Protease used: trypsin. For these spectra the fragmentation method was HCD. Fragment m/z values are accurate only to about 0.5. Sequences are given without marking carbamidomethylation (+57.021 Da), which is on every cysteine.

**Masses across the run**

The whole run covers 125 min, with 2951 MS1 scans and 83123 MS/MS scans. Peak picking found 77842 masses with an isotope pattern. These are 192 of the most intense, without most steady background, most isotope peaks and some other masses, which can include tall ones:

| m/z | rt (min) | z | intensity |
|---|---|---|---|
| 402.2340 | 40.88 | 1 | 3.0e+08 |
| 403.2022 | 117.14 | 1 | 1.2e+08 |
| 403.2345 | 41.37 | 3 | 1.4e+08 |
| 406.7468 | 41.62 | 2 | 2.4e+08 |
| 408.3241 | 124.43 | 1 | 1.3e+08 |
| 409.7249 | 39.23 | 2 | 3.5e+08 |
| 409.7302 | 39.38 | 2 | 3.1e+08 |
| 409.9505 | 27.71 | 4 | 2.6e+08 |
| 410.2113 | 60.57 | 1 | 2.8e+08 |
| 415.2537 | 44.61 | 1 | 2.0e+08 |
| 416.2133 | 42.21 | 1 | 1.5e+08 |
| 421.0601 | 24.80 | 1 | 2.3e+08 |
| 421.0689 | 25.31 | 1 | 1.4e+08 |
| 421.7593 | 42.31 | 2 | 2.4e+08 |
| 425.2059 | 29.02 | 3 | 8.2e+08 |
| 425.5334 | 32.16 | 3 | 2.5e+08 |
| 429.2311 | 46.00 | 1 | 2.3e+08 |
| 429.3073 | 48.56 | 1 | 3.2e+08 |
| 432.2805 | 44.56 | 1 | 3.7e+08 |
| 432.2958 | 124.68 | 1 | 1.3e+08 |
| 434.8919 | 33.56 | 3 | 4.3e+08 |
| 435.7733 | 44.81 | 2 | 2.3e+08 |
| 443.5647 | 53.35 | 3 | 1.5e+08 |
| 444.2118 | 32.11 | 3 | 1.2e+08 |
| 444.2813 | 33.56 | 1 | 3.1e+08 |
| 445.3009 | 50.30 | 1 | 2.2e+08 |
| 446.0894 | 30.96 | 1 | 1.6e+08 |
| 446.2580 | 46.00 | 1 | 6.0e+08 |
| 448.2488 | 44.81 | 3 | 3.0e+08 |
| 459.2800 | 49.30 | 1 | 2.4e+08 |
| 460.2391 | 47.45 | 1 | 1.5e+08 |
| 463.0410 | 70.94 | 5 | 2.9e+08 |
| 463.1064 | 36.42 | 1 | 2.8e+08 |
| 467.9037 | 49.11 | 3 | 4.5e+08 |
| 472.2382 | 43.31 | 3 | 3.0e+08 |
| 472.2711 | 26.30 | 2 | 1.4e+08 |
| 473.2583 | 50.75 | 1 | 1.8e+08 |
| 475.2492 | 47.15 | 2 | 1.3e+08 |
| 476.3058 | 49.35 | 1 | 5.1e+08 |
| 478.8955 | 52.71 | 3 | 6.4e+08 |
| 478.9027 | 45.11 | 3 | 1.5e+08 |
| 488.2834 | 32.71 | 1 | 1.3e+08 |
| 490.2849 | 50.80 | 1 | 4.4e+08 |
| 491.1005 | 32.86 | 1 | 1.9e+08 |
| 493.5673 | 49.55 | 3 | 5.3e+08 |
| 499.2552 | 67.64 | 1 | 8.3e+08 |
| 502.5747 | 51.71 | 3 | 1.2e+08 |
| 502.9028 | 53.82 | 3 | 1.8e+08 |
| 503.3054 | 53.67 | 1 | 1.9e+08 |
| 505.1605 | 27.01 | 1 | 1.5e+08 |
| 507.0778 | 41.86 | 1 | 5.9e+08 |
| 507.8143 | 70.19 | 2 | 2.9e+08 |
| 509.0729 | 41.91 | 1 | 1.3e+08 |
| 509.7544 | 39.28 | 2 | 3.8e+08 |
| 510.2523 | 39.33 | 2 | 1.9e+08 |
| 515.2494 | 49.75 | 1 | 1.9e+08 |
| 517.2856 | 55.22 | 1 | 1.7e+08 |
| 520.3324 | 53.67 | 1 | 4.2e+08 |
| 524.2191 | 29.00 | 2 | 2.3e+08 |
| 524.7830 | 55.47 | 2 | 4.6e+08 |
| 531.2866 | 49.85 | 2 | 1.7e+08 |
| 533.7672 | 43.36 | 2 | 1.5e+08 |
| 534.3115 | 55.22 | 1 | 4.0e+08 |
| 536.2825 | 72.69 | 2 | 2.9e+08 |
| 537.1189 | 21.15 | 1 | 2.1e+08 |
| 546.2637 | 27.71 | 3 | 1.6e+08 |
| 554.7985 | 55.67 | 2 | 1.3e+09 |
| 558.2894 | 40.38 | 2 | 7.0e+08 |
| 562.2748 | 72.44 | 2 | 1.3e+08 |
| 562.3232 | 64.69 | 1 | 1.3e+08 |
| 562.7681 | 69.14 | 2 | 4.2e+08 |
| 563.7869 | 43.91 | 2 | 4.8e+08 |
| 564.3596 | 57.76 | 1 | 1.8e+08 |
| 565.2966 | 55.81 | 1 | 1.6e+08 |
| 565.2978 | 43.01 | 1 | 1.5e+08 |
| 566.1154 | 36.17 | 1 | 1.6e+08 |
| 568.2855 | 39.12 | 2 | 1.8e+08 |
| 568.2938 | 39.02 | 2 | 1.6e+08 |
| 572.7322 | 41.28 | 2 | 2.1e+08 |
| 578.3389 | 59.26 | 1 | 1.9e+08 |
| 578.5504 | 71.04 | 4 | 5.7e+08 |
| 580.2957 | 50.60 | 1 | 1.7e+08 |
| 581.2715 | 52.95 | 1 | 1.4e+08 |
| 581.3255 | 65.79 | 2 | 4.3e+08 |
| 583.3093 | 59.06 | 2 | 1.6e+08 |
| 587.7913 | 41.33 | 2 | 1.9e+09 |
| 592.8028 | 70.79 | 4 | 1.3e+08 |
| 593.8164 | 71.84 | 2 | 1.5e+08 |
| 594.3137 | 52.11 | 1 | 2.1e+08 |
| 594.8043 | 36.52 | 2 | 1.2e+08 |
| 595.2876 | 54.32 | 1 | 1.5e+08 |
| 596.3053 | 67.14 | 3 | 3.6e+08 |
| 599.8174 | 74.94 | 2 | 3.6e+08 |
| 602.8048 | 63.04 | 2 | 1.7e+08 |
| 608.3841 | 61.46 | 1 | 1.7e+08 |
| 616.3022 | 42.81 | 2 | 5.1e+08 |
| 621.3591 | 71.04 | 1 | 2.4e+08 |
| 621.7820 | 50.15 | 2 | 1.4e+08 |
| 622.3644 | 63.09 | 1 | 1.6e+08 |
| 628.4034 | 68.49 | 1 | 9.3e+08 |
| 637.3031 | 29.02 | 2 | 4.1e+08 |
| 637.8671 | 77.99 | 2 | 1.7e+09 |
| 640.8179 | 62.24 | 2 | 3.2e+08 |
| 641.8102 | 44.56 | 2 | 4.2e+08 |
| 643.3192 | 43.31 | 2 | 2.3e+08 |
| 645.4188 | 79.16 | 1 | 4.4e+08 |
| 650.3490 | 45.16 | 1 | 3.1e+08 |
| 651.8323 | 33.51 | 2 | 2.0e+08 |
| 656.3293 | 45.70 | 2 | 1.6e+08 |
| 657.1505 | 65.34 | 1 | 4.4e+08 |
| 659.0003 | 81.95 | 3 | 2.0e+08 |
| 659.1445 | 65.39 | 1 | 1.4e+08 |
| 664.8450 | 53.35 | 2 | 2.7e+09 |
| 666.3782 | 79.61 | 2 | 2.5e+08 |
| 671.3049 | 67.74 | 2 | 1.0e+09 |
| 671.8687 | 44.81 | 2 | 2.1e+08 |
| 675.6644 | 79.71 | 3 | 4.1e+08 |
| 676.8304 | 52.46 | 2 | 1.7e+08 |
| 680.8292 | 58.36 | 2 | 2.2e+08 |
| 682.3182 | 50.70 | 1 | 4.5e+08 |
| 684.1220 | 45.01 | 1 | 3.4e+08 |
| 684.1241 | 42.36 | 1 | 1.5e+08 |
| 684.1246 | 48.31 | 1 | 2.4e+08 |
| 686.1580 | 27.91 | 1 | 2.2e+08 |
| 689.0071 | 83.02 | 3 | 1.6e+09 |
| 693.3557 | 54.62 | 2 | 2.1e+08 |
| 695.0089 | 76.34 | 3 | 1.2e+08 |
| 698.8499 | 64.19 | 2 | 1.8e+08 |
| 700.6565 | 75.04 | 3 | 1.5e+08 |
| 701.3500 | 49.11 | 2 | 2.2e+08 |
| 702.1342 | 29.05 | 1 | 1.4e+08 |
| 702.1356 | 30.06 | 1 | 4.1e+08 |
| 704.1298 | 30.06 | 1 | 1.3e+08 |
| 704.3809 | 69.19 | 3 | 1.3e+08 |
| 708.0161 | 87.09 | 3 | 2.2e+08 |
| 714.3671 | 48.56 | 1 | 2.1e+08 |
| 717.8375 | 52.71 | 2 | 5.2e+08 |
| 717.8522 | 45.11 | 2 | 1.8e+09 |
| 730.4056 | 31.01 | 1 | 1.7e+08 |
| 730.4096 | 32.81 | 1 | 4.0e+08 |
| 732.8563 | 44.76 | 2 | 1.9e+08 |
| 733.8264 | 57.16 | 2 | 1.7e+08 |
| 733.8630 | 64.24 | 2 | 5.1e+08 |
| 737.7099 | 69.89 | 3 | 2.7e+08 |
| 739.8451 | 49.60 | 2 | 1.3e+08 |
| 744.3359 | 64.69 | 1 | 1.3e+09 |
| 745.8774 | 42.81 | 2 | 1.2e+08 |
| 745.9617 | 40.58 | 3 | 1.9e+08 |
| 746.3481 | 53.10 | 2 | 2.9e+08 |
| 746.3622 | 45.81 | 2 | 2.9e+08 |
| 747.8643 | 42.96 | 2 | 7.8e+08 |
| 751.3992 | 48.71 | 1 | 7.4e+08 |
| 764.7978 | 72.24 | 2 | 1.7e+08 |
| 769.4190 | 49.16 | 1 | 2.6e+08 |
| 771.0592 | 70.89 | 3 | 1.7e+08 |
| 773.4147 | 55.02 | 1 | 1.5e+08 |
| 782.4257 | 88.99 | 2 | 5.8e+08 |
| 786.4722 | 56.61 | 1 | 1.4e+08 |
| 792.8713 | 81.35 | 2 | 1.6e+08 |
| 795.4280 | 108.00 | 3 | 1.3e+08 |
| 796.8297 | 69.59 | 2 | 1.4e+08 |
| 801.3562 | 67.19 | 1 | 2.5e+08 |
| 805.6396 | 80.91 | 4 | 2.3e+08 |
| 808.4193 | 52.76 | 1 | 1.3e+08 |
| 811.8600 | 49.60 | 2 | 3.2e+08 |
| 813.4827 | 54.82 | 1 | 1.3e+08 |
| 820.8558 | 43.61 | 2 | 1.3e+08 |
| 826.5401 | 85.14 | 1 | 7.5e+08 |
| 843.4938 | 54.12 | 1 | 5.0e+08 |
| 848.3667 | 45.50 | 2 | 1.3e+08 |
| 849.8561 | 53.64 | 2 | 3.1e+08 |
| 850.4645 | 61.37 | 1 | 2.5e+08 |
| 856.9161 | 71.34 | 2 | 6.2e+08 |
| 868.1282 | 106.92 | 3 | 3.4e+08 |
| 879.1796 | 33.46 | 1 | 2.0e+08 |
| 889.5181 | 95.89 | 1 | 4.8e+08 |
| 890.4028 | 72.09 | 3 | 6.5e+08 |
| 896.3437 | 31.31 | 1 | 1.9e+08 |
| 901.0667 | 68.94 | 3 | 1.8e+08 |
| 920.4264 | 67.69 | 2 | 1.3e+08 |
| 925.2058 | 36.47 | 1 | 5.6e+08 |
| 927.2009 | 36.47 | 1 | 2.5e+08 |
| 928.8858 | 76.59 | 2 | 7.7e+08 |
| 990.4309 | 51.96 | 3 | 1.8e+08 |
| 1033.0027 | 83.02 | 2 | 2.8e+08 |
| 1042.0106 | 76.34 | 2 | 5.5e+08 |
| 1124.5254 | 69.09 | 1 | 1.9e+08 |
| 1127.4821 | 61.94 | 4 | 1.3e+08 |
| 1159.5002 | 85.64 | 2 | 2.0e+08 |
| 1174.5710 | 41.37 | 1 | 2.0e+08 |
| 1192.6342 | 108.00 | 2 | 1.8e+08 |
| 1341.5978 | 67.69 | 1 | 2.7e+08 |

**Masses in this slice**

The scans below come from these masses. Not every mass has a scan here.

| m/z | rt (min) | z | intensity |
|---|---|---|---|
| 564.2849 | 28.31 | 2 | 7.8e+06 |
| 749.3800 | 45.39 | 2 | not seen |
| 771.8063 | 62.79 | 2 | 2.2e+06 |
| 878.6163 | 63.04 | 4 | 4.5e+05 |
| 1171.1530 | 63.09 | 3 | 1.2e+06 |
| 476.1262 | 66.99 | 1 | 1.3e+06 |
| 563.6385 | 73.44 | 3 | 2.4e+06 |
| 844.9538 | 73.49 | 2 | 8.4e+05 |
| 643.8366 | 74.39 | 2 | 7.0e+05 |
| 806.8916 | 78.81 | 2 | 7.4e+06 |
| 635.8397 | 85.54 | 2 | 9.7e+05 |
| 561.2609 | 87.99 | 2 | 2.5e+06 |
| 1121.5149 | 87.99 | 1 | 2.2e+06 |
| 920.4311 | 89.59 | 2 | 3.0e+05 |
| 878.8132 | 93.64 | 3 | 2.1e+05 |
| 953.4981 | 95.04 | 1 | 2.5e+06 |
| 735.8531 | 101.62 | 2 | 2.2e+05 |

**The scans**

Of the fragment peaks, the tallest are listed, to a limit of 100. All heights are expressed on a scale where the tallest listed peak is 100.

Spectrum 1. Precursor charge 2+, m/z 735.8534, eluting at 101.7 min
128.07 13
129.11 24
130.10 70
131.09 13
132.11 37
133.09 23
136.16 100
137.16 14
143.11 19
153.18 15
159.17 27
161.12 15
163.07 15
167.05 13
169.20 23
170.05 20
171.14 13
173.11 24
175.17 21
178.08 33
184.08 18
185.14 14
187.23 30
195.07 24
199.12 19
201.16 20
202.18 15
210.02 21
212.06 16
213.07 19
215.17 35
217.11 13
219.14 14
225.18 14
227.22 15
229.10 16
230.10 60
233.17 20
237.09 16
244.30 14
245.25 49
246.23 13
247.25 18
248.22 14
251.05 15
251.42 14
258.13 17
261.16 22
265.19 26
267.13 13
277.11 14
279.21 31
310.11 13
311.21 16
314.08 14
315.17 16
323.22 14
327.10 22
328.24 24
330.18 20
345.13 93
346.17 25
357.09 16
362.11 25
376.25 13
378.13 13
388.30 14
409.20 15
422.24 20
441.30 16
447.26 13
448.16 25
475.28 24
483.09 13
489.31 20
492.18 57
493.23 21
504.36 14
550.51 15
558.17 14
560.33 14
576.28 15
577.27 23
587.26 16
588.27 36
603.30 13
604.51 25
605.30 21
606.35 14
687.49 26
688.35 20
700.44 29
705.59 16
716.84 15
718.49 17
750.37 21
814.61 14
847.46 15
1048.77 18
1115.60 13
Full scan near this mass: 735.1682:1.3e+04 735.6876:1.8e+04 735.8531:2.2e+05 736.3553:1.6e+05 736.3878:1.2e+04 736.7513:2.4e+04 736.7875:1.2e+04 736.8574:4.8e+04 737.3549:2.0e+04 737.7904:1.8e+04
Best candidate: NDDFIELDYTIL
Estimated confidence: high, 99%
Ion assignments:
132.11	y1
245.25	y2
230.10	b2
345.13	b3
492.18	b4
605.30	b5
847.46	b7
227.22	y2-H2O
212.06	b2-H2O
213.07	b2-NH3
327.10	b3-H2O
587.26	b5-H2O
588.27	b5-NH3
577.27	a5
328.24	y3-H2O or b3-NH3
136.16	Imm-Y
493.23	b4 13C

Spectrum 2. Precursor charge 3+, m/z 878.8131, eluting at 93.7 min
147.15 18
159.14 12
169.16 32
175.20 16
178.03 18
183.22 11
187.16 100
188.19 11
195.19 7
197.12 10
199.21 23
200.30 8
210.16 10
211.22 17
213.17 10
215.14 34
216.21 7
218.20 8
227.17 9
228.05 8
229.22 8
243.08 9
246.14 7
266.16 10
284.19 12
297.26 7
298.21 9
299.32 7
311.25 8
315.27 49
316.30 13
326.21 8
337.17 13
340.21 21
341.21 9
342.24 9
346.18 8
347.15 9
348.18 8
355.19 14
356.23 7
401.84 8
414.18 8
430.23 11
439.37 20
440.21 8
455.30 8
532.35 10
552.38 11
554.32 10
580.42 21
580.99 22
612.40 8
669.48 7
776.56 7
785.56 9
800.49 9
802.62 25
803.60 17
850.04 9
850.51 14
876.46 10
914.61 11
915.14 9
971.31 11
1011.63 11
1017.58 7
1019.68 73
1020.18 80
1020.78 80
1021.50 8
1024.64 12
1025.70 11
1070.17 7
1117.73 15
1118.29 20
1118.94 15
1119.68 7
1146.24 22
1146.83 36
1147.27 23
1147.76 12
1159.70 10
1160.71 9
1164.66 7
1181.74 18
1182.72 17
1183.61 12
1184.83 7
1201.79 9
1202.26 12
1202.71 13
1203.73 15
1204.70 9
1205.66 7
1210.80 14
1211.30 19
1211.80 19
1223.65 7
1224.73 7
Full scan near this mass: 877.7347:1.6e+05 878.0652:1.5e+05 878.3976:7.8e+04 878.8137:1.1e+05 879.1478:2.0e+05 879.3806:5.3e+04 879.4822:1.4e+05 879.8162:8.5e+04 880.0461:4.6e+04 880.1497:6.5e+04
Best candidate: VLGGATLYGISNVWEESIIRTLSR
Estimated confidence: low, 45%
Other possibilities: LPSQAGAAAALGRGSALGGNLNRTPTGR (very low, 5%)
Ion assignments, taking the likeliest candidate:
175.20	y1
1203.73	y10
1211.80	y22^2
213.17	b2
612.40	b7
1146.83	b12
195.19	b2-H2O
159.14	Imm-W
1204.70	y10 13C

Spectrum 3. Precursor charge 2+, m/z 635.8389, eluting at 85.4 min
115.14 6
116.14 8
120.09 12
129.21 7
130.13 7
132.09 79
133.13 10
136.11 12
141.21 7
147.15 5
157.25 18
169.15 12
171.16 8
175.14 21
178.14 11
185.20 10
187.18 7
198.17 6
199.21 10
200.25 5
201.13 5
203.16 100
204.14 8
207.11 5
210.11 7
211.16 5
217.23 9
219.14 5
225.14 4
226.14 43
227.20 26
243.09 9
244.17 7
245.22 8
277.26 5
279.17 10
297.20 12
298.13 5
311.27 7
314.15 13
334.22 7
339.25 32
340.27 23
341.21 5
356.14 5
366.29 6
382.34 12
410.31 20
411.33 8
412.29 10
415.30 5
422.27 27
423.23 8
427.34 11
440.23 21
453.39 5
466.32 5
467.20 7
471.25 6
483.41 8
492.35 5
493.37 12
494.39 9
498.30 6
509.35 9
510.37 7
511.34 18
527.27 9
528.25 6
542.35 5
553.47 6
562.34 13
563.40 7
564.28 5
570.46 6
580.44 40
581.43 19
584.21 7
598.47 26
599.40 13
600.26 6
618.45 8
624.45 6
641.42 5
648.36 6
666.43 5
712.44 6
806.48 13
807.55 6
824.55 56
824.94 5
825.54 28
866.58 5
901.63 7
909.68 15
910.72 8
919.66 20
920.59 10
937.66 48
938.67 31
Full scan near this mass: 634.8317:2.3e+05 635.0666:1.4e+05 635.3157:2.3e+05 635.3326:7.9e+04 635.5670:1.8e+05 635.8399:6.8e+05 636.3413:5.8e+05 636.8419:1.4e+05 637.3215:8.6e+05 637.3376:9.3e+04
Best candidate: APQLTSPELMAL
Estimated confidence: high, 99%
Ion assignments:
132.09	y1
203.16	y2
334.22	y3
169.15	b2
297.20	b3
410.31	b4
511.34	b5
598.47	b6
824.55	b8
937.66	b9
185.20	y2-H2O
279.17	b3-H2O
493.37	b5-H2O
580.44	b6-H2O
806.48	b8-H2O
919.66	b9-H2O
141.21	a2
382.34	a4
483.41	a5
581.43	b6-H2O 13C
599.40	b6 13C
920.59	b9-H2O 13C
938.67	b9 13C

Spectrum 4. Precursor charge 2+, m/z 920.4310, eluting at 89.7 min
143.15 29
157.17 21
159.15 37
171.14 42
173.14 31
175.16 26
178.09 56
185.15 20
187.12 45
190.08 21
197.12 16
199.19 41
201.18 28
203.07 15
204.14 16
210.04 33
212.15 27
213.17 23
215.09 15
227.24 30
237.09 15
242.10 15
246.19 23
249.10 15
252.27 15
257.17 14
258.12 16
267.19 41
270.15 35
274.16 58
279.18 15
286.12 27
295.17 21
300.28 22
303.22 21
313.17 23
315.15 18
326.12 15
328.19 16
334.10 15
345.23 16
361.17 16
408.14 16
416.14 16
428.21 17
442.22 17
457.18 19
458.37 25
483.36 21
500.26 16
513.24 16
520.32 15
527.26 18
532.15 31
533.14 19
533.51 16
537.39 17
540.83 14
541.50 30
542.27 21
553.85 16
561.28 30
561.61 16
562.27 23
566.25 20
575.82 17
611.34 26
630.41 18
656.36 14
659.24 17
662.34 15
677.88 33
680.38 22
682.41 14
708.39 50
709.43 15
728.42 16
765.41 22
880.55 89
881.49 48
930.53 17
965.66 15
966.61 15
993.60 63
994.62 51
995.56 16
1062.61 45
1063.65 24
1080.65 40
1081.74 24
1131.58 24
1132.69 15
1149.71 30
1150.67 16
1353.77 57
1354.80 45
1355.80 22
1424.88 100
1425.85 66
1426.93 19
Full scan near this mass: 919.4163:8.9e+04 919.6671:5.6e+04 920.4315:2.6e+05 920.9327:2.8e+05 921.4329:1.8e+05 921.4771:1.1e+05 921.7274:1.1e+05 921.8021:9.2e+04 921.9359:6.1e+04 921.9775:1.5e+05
Best candidate: FFEHFGDLSSADAILGN
Estimated confidence: high, 99%
Ion assignments:
190.08	y2
303.22	y3
1132.69	y12
295.17	b2
561.28	b4
708.39	b5
765.41	b6
880.55	b7
993.60	b8
1080.65	b9
1353.77	b12
1424.88	b13
1062.61	b9-H2O
267.19	a2
680.38	a5
709.43	b5 13C
881.49	b7 13C
994.62	b8 13C
1063.65	b9-H2O 13C
1081.74	b9 13C
1354.80	b12 13C
1425.85	b13 13C

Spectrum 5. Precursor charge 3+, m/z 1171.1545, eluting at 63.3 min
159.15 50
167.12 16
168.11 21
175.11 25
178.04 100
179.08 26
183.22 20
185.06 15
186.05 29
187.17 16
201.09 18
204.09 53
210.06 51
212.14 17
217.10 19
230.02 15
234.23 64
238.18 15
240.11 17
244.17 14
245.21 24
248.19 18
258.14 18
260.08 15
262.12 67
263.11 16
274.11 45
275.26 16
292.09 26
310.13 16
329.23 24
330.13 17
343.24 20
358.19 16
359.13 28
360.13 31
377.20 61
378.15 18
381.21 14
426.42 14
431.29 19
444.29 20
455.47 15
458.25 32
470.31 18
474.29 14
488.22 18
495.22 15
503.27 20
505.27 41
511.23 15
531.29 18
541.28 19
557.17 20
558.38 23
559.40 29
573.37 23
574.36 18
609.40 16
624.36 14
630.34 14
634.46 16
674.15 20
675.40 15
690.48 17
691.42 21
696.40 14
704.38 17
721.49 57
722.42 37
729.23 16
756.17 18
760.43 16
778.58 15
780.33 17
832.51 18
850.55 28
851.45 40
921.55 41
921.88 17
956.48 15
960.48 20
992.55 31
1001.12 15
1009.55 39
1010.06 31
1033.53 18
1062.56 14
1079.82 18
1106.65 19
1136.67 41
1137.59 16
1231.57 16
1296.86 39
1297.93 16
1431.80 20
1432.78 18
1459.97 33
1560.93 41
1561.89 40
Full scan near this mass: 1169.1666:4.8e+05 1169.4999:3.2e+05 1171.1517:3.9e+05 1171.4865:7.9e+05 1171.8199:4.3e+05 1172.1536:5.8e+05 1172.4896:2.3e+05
Best candidate: NFDAGWCSIGASNNPCAETYCGSAAESEKETK
Estimated confidence: high, 98%
Ion assignments:
248.19	y2
634.46	y5
721.49	y6
850.55	y7
921.55	y8
992.55	y9
1136.67	y11
1296.86	y12
1560.93	y14
1009.55	y18^2
262.12	b2
377.20	b3
505.27	b5
691.42	b6
851.45	b7
832.51	y7-H2O
1062.56	y10-NH3
244.17	b2-H2O
245.21	b2-NH3
431.29	b4-NH3
1033.53	b9-H2O
234.23	a2
159.15	Imm-W
378.15	b3 13C
1137.59	y11 13C
1297.93	y12 13C
1561.89	y14 13C

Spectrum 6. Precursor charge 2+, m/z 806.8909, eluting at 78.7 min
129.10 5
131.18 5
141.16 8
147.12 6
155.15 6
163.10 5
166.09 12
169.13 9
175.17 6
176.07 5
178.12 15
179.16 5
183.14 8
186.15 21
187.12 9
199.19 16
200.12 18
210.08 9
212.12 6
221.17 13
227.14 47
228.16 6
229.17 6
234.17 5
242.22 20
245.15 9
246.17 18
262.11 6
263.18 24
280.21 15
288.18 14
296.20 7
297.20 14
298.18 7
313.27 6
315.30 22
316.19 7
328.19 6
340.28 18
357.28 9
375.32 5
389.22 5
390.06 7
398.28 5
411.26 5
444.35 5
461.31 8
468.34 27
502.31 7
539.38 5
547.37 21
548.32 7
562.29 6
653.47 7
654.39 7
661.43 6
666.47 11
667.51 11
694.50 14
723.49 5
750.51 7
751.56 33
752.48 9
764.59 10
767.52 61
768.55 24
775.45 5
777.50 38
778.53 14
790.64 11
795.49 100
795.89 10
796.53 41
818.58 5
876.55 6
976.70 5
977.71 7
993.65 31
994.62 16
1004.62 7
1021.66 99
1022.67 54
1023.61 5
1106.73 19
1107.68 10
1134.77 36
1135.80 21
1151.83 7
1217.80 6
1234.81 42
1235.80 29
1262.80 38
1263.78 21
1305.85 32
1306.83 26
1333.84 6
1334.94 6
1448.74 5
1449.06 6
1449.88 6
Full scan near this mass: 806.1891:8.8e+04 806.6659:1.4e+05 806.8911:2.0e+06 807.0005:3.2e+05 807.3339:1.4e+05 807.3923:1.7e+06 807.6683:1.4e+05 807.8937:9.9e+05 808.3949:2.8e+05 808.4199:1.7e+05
Best candidate: RFGGEFTPELQANF
Estimated confidence: high, 99%
Ion assignments:
166.09	y1
280.21	y2
818.58	y7
547.37	b5
694.50	b6
795.49	b7
1021.66	b9
1134.77	b10
1262.80	b11
1333.84	b12
667.51	b12^2
263.18	y2-NH3
461.31	y4-H2O
777.50	b7-H2O
1004.62	b9-NH3
666.47	a6
1106.73	a10
548.32	b5 13C
1022.67	b9 13C
1135.80	b10 13C
1263.78	b11 13C
1334.94	b12 13C

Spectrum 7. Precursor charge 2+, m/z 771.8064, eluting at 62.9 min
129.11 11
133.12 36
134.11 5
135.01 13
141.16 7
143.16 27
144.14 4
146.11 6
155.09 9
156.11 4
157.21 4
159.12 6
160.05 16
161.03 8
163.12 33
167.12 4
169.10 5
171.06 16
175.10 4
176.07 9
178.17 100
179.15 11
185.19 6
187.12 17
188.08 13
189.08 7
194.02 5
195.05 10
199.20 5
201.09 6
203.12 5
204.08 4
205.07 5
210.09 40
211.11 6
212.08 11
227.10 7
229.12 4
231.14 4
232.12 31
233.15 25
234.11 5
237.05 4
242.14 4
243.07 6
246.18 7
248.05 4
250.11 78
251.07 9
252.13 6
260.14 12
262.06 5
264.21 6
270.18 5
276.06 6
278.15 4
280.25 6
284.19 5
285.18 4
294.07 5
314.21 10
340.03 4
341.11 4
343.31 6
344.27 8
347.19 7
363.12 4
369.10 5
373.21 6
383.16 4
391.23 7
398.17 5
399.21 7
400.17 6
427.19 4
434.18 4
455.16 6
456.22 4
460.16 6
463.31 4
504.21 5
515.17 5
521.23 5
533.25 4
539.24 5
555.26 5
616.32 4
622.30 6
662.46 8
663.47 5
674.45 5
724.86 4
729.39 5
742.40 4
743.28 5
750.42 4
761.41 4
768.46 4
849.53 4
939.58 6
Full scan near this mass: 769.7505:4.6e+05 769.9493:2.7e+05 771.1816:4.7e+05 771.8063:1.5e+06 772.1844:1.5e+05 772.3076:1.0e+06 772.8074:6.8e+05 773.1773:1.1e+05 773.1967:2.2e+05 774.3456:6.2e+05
Best candidate: AVLDDCSCCLVCA
Estimated confidence: fairly high, 85%
Ion assignments:
250.11	y2
622.30	y5
171.06	b2
284.19	b3
399.21	b4
761.41	b7
232.12	y2-H2O
743.28	b7-H2O
143.16	a2

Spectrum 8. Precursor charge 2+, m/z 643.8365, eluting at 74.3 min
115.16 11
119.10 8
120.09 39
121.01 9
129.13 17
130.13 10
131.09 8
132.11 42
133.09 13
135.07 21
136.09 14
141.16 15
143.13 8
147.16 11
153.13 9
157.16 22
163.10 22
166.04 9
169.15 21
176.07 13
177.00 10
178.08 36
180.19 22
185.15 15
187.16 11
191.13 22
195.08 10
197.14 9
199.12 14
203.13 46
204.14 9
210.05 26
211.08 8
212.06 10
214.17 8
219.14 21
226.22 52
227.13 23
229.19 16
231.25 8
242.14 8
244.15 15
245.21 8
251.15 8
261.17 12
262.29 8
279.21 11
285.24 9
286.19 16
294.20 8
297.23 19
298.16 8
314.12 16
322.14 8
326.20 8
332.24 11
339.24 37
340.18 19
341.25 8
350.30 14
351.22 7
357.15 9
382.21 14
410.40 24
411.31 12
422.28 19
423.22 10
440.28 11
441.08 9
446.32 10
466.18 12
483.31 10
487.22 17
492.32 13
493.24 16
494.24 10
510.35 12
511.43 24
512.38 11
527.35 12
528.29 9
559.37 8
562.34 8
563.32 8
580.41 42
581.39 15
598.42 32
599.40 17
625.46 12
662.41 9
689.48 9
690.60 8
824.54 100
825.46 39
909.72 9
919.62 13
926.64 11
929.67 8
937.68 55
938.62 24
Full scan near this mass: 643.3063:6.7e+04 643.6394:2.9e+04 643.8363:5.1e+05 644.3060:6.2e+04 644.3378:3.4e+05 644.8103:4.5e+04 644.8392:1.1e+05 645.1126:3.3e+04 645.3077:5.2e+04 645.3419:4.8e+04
Compared with scan 3, this peptide measures about 16.00 Da heavier. Recurring here: that scan's b3, b4, b5, b6, b8, b9, y1 and y2. Shifted by that mass: scan 3's y3 to 350.30.
Best candidate: APQLTSPELM[Oxidation]AL
Estimated confidence: high, 99%
Ion assignments:
132.11	y1
203.13	y2
350.30	y3
689.48	y6
169.15	b2
297.23	b3
410.40	b4
511.43	b5
598.42	b6
824.54	b8
937.68	b9
332.24	y3-H2O
279.21	b3-H2O
580.41	b6-H2O
919.62	b9-H2O
141.16	a2
483.31	a5
512.38	b5 13C
825.46	b8 13C
938.62	b9 13C

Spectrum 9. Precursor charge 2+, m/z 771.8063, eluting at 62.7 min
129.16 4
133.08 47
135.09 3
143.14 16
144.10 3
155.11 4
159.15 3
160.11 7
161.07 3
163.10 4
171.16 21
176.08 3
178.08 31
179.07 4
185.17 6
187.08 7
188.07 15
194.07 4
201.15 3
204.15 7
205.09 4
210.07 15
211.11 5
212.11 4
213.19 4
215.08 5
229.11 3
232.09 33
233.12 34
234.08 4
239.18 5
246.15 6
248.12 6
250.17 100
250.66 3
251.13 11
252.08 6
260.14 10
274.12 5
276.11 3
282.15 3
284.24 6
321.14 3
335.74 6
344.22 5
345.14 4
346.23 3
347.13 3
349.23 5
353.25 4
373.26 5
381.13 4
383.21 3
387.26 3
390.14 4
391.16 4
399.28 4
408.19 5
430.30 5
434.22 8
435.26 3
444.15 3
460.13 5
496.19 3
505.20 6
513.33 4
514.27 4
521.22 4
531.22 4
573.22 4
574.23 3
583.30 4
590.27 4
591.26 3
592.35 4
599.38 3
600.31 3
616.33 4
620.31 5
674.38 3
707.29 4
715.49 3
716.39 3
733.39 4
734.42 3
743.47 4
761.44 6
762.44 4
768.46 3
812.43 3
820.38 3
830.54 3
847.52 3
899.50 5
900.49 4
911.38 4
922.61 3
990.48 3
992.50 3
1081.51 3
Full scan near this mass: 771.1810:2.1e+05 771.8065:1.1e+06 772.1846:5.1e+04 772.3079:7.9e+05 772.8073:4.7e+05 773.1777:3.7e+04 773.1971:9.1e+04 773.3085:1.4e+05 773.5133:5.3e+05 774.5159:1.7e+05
The same precursor as scan 7 and at about the same time. Recurring here: that scan's b2, b3, b4, b7 and y2.
Best candidate: AVLDDCSCCLVCA
Estimated confidence: high, 99%
Ion assignments:
250.17	y2
349.23	y3
171.16	b2
284.24	b3
399.28	b4
514.27	b5
674.38	b6
761.44	b7
1081.51	b9
232.09	y2-H2O
233.12	y2-NH3
143.14	a2
762.44	b7 13C

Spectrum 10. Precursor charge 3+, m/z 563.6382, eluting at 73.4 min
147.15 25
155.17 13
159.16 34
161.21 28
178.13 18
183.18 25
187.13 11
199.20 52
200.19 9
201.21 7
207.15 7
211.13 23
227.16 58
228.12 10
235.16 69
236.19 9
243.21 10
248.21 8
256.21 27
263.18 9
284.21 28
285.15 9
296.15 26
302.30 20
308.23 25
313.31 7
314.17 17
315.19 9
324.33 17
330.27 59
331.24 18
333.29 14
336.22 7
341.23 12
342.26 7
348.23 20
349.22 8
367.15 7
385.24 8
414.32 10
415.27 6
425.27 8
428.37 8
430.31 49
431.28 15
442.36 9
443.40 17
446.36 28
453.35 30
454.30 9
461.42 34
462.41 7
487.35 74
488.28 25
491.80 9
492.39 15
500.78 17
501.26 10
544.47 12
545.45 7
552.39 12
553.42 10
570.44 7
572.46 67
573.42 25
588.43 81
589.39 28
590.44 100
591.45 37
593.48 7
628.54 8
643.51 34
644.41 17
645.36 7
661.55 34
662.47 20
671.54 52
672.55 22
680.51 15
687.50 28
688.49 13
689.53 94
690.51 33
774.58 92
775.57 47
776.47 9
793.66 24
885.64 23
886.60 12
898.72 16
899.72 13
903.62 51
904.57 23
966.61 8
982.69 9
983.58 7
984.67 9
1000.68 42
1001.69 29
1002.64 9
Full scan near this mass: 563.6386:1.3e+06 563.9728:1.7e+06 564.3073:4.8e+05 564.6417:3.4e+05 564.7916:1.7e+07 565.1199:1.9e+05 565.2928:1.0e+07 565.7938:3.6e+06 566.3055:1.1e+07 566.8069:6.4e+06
Best candidate: HPILEVPESVTGPWK
Estimated confidence: high, 99%
Ion assignments:
147.15	y1
333.29	y2
430.31	y3
487.35	y4
588.43	y5
687.50	y6
774.58	y7
903.62	y8
1000.68	y9
500.78	y9^2
235.16	b2
348.23	b3
461.42	b4
590.44	b5
689.53	b6
570.44	y5-H2O
330.27	b3-H2O
572.46	b5-H2O
984.67	b9-H2O
207.15	a2
443.40	b4-H2O or y8-H2O^2
671.54	y12^2 or b6-H2O
159.16	Imm-W
431.28	y3 13C
462.41	b4 13C
488.28	y4 13C
573.42	b5-H2O 13C
589.39	y5 13C
591.45	b5 13C
688.49	y6 13C
690.51	b6 13C
775.57	y7 13C
904.57	y8 13C
1001.69	y9 13C

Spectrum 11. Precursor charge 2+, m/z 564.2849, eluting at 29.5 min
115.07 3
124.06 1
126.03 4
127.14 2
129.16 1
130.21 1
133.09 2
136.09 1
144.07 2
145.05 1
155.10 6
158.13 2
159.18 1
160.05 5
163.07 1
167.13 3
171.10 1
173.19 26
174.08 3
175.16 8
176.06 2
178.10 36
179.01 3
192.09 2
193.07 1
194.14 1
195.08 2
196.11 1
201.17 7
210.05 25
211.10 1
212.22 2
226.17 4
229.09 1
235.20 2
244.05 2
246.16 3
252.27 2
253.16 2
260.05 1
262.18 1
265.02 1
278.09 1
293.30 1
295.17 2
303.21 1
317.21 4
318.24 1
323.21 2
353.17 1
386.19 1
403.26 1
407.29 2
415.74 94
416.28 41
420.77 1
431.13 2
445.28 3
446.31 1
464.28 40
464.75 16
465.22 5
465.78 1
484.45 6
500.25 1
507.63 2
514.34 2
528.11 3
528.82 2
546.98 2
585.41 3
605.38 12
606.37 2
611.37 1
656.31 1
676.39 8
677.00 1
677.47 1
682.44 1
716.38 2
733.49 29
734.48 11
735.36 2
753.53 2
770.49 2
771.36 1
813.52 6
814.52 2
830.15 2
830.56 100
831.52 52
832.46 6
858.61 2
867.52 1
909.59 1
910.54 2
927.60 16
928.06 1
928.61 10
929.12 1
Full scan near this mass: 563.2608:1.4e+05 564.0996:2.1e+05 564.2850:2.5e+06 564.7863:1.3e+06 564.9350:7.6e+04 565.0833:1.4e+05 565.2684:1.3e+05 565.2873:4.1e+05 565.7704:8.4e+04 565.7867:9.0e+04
Best candidate: SLPPGACQAAR
Estimated confidence: high, 99%
Ion assignments:
175.16	y1
246.16	y2
317.21	y3
445.28	y4
605.38	y5
676.39	y6
733.49	y7
830.56	y8
415.74	y8^2
927.60	y9
464.28	y9^2
201.17	b2
813.52	y8-NH3
910.54	y9-NH3
173.19	a2
446.31	y4 13C
606.37	y5 13C
734.48	y7 13C
814.52	y8-NH3 13C
831.52	y8 13C

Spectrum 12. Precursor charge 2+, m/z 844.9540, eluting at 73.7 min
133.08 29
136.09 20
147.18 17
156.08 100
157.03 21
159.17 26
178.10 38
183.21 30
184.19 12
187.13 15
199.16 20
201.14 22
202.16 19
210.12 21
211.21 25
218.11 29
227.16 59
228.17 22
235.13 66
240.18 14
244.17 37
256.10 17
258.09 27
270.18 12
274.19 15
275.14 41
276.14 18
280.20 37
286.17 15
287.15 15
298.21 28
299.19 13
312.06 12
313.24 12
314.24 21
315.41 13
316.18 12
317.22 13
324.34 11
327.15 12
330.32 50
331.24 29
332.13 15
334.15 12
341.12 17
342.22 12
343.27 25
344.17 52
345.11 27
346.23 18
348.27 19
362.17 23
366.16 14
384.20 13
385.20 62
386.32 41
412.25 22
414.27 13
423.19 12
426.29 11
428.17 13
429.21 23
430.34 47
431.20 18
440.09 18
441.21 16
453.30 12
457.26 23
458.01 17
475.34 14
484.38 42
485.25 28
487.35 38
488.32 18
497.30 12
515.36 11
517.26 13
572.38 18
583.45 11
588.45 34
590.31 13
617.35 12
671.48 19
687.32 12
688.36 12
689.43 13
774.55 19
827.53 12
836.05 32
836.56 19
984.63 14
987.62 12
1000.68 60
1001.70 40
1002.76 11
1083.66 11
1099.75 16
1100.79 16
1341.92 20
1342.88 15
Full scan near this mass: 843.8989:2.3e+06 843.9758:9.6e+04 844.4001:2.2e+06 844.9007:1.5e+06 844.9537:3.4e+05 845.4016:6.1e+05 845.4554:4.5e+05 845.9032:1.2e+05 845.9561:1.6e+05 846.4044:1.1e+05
Same neutral mass as scan 10, in a different charge state and at about the same time. Shared peaks include that scan's b6, y1, y3, y4, y5, y6, y7 and y9.
Best candidate: HPILEVPESVTGPWK
Estimated confidence: high, 99%
Ion assignments:
147.18	y1
430.34	y3
487.35	y4
588.45	y5
687.32	y6
774.55	y7
1000.68	y9
1099.75	y10
1341.92	y12
235.13	b2
348.27	b3
590.31	b5
689.43	b6
412.25	y3-H2O
330.32	b3-H2O
572.38	b5-H2O
984.63	b9-H2O
1083.66	b10-H2O
671.48	b6-H2O or y12^2
836.05	prec-H2O^2
159.17	Imm-W
431.20	y3 13C
1001.70	y9 13C
1342.88	y12 13C

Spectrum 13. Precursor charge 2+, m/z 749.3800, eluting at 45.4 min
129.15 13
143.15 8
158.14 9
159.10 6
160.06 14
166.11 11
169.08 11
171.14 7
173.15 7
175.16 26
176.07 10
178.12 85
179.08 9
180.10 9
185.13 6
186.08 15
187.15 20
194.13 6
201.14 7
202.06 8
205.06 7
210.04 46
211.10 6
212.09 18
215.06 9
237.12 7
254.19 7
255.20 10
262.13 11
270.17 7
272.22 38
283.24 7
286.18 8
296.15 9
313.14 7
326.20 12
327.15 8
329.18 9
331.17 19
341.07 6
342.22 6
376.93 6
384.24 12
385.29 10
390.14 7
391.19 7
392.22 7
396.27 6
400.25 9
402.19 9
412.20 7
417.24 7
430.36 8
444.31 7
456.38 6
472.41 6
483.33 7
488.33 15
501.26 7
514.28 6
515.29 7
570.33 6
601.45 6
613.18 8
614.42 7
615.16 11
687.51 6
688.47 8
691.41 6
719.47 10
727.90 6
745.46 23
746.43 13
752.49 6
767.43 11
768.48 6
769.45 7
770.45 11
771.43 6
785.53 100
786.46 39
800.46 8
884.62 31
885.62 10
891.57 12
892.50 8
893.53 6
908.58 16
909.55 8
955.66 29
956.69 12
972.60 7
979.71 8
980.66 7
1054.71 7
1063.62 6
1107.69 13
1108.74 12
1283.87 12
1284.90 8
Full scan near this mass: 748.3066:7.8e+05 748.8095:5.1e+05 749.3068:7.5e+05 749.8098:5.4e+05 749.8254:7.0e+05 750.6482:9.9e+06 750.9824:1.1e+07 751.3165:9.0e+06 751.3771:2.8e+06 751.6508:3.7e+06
Best candidate: ITGGDVAVPSEAEPR
Estimated confidence: high, 99%
Ion assignments:
175.16	y1
472.41	y4
601.45	y5
688.47	y6
785.53	y7
884.62	y8
955.66	y9
1054.71	y10
1283.87	y13
215.06	b2
329.18	b4
444.31	b5
158.14	y1-NH3
767.43	y7-H2O
187.15	a2
515.29	a6
255.20	y2-NH3 or b3-NH3
272.22	y2 or b3
384.24	y3-NH3 or y7-H2O^2
786.46	y7 13C
885.62	y8 13C
956.69	y9 13C
1284.90	y13 13C

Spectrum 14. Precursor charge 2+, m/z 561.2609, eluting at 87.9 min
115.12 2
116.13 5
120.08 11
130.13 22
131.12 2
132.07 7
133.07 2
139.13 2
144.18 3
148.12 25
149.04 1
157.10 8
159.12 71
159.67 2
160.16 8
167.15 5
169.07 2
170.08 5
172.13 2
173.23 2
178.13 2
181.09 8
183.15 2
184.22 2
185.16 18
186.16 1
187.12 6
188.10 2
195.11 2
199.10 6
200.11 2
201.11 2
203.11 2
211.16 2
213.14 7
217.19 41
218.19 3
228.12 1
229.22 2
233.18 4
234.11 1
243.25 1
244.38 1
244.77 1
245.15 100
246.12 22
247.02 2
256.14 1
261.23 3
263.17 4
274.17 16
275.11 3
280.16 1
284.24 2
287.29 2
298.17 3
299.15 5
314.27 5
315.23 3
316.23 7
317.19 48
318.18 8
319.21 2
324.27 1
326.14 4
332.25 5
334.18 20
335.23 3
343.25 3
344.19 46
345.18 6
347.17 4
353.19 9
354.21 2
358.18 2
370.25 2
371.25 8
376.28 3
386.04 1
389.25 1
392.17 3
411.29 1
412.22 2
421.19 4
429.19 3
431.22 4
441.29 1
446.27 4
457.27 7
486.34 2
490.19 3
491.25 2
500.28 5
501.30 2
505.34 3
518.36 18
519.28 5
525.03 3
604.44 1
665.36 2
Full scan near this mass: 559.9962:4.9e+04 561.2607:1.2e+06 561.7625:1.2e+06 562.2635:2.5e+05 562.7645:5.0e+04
Best candidate: DEVLFPSWE
Estimated confidence: high, 99%
Ion assignments:
148.12	y1
334.18	y2
421.19	y3
518.36	y4
665.36	y5
245.15	b2
344.19	b3
457.27	b4
130.13	y1-H2O
317.19	y2-NH3
500.28	y4-H2O
326.14	b3-H2O
217.19	a2
120.08	Imm-F
159.12	Imm-W
501.30	y4-H2O 13C
519.28	y4 13C

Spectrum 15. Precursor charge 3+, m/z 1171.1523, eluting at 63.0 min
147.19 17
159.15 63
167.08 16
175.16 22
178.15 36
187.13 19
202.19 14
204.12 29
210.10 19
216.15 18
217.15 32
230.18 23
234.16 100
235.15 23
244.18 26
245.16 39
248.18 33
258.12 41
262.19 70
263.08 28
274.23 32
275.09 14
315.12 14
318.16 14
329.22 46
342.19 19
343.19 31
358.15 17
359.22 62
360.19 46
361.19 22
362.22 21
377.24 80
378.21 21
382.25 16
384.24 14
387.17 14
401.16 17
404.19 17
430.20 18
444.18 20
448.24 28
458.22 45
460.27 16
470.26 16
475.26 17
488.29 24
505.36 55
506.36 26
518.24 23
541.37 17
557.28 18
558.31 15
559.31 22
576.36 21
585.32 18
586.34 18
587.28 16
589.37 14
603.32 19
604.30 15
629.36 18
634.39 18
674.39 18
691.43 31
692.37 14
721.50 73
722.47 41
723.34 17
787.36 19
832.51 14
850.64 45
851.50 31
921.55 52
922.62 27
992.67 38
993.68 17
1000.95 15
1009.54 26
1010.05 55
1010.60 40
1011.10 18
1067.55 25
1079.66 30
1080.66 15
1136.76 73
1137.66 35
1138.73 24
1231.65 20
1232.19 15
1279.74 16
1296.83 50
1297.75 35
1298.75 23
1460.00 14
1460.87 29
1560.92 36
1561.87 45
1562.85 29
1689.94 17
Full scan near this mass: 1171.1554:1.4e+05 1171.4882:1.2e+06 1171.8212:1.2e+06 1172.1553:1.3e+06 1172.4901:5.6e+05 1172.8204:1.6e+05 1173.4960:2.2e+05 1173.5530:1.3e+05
Same precursor as scan 5 and at about the same time. Shared peaks include scan 5's y6, y7, y8, y9, y11, y12, y14 and y18^2.
Best candidate: NFDAGWCSIGASNNPCAETYCGSAAESEKETK
Estimated confidence: high, 99%
Ion assignments:
147.19	y1
248.18	y2
634.39	y5
721.50	y6
850.64	y7
921.55	y8
992.67	y9
1079.66	y10
1136.76	y11
1296.83	y12
1460.00	y13
1560.92	y14
1689.94	y15
1009.54	y18^2
262.19	b2
448.24	b4
691.43	b6
832.51	y7-H2O
674.39	b6-NH3
234.16	a2
359.22	b3-H2O or y3-H2O
377.24	y3 or b3
488.29	b5-NH3 or y4-NH3
505.36	y4 or b5
159.15	Imm-W
692.37	b6 13C
722.47	y6 13C
922.62	y8 13C
993.68	y9 13C
1080.66	y10 13C
1137.66	y11 13C
1297.75	y12 13C

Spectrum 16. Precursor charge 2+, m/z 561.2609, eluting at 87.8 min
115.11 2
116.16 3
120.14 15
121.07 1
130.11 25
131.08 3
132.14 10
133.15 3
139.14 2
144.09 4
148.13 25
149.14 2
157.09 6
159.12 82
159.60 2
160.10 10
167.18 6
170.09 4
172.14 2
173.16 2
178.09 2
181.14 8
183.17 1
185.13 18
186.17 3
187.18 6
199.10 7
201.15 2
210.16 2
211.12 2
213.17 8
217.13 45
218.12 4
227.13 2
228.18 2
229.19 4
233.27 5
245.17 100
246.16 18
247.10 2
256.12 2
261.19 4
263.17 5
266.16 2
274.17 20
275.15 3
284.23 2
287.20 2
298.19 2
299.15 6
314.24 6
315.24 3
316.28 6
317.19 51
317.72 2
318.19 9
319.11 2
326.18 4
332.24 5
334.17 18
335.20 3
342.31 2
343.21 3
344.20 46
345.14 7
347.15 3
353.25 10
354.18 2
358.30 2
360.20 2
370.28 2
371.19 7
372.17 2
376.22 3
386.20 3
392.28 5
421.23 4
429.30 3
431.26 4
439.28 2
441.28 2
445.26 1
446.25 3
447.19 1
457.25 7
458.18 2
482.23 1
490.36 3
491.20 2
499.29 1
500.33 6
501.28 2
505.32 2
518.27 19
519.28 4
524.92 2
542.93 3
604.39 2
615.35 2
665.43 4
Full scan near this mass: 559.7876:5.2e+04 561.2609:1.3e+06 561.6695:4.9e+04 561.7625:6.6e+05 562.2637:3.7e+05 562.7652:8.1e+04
The same precursor as scan 14 and at about the same time. The peaks in common include that scan's b2, b3, b4, y1, y2, y3, y4 and y5.
Best candidate: DEVLFPSWE
Estimated confidence: high, 99%
Ion assignments:
148.13	y1
334.17	y2
421.23	y3
518.27	y4
665.43	y5
245.17	b2
344.20	b3
457.25	b4
130.11	y1-H2O
317.19	y2-NH3
326.18	b3-H2O
217.13	a2
120.14	Imm-F
159.12	Imm-W
458.18	b4 13C
519.28	y4 13C

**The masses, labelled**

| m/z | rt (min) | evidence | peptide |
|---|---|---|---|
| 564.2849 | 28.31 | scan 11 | SLPPGACQAAR |
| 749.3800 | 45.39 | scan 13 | ITGGDVAVPSEAEPR |
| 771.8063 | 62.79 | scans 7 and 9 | AVLDDCSCCLVCA |
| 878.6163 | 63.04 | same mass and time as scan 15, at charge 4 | NFDAGWCSIGASNNPCAETYCGSAAESEKETK |
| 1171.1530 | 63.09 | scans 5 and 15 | NFDAGWCSIGASNNPCAETYCGSAAESEKETK |
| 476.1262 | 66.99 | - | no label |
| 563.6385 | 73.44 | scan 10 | HPILEVPESVTGPWK |
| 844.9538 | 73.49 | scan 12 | HPILEVPESVTGPWK |
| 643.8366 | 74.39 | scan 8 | APQLTSPELM[Oxidation]AL |
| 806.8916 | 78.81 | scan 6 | RFGGEFTPELQANF |
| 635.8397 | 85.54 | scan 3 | APQLTSPELMAL |
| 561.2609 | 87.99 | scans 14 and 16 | DEVLFPSWE |
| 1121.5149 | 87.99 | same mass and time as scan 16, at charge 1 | DEVLFPSWE |
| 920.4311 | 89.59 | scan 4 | FFEHFGDLSSADAILGN |
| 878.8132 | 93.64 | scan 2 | VLGGATLYGISNVWEESIIRTLSR (only a guess) |
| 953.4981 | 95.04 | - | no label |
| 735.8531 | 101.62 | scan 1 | NDDFIELDYTIL |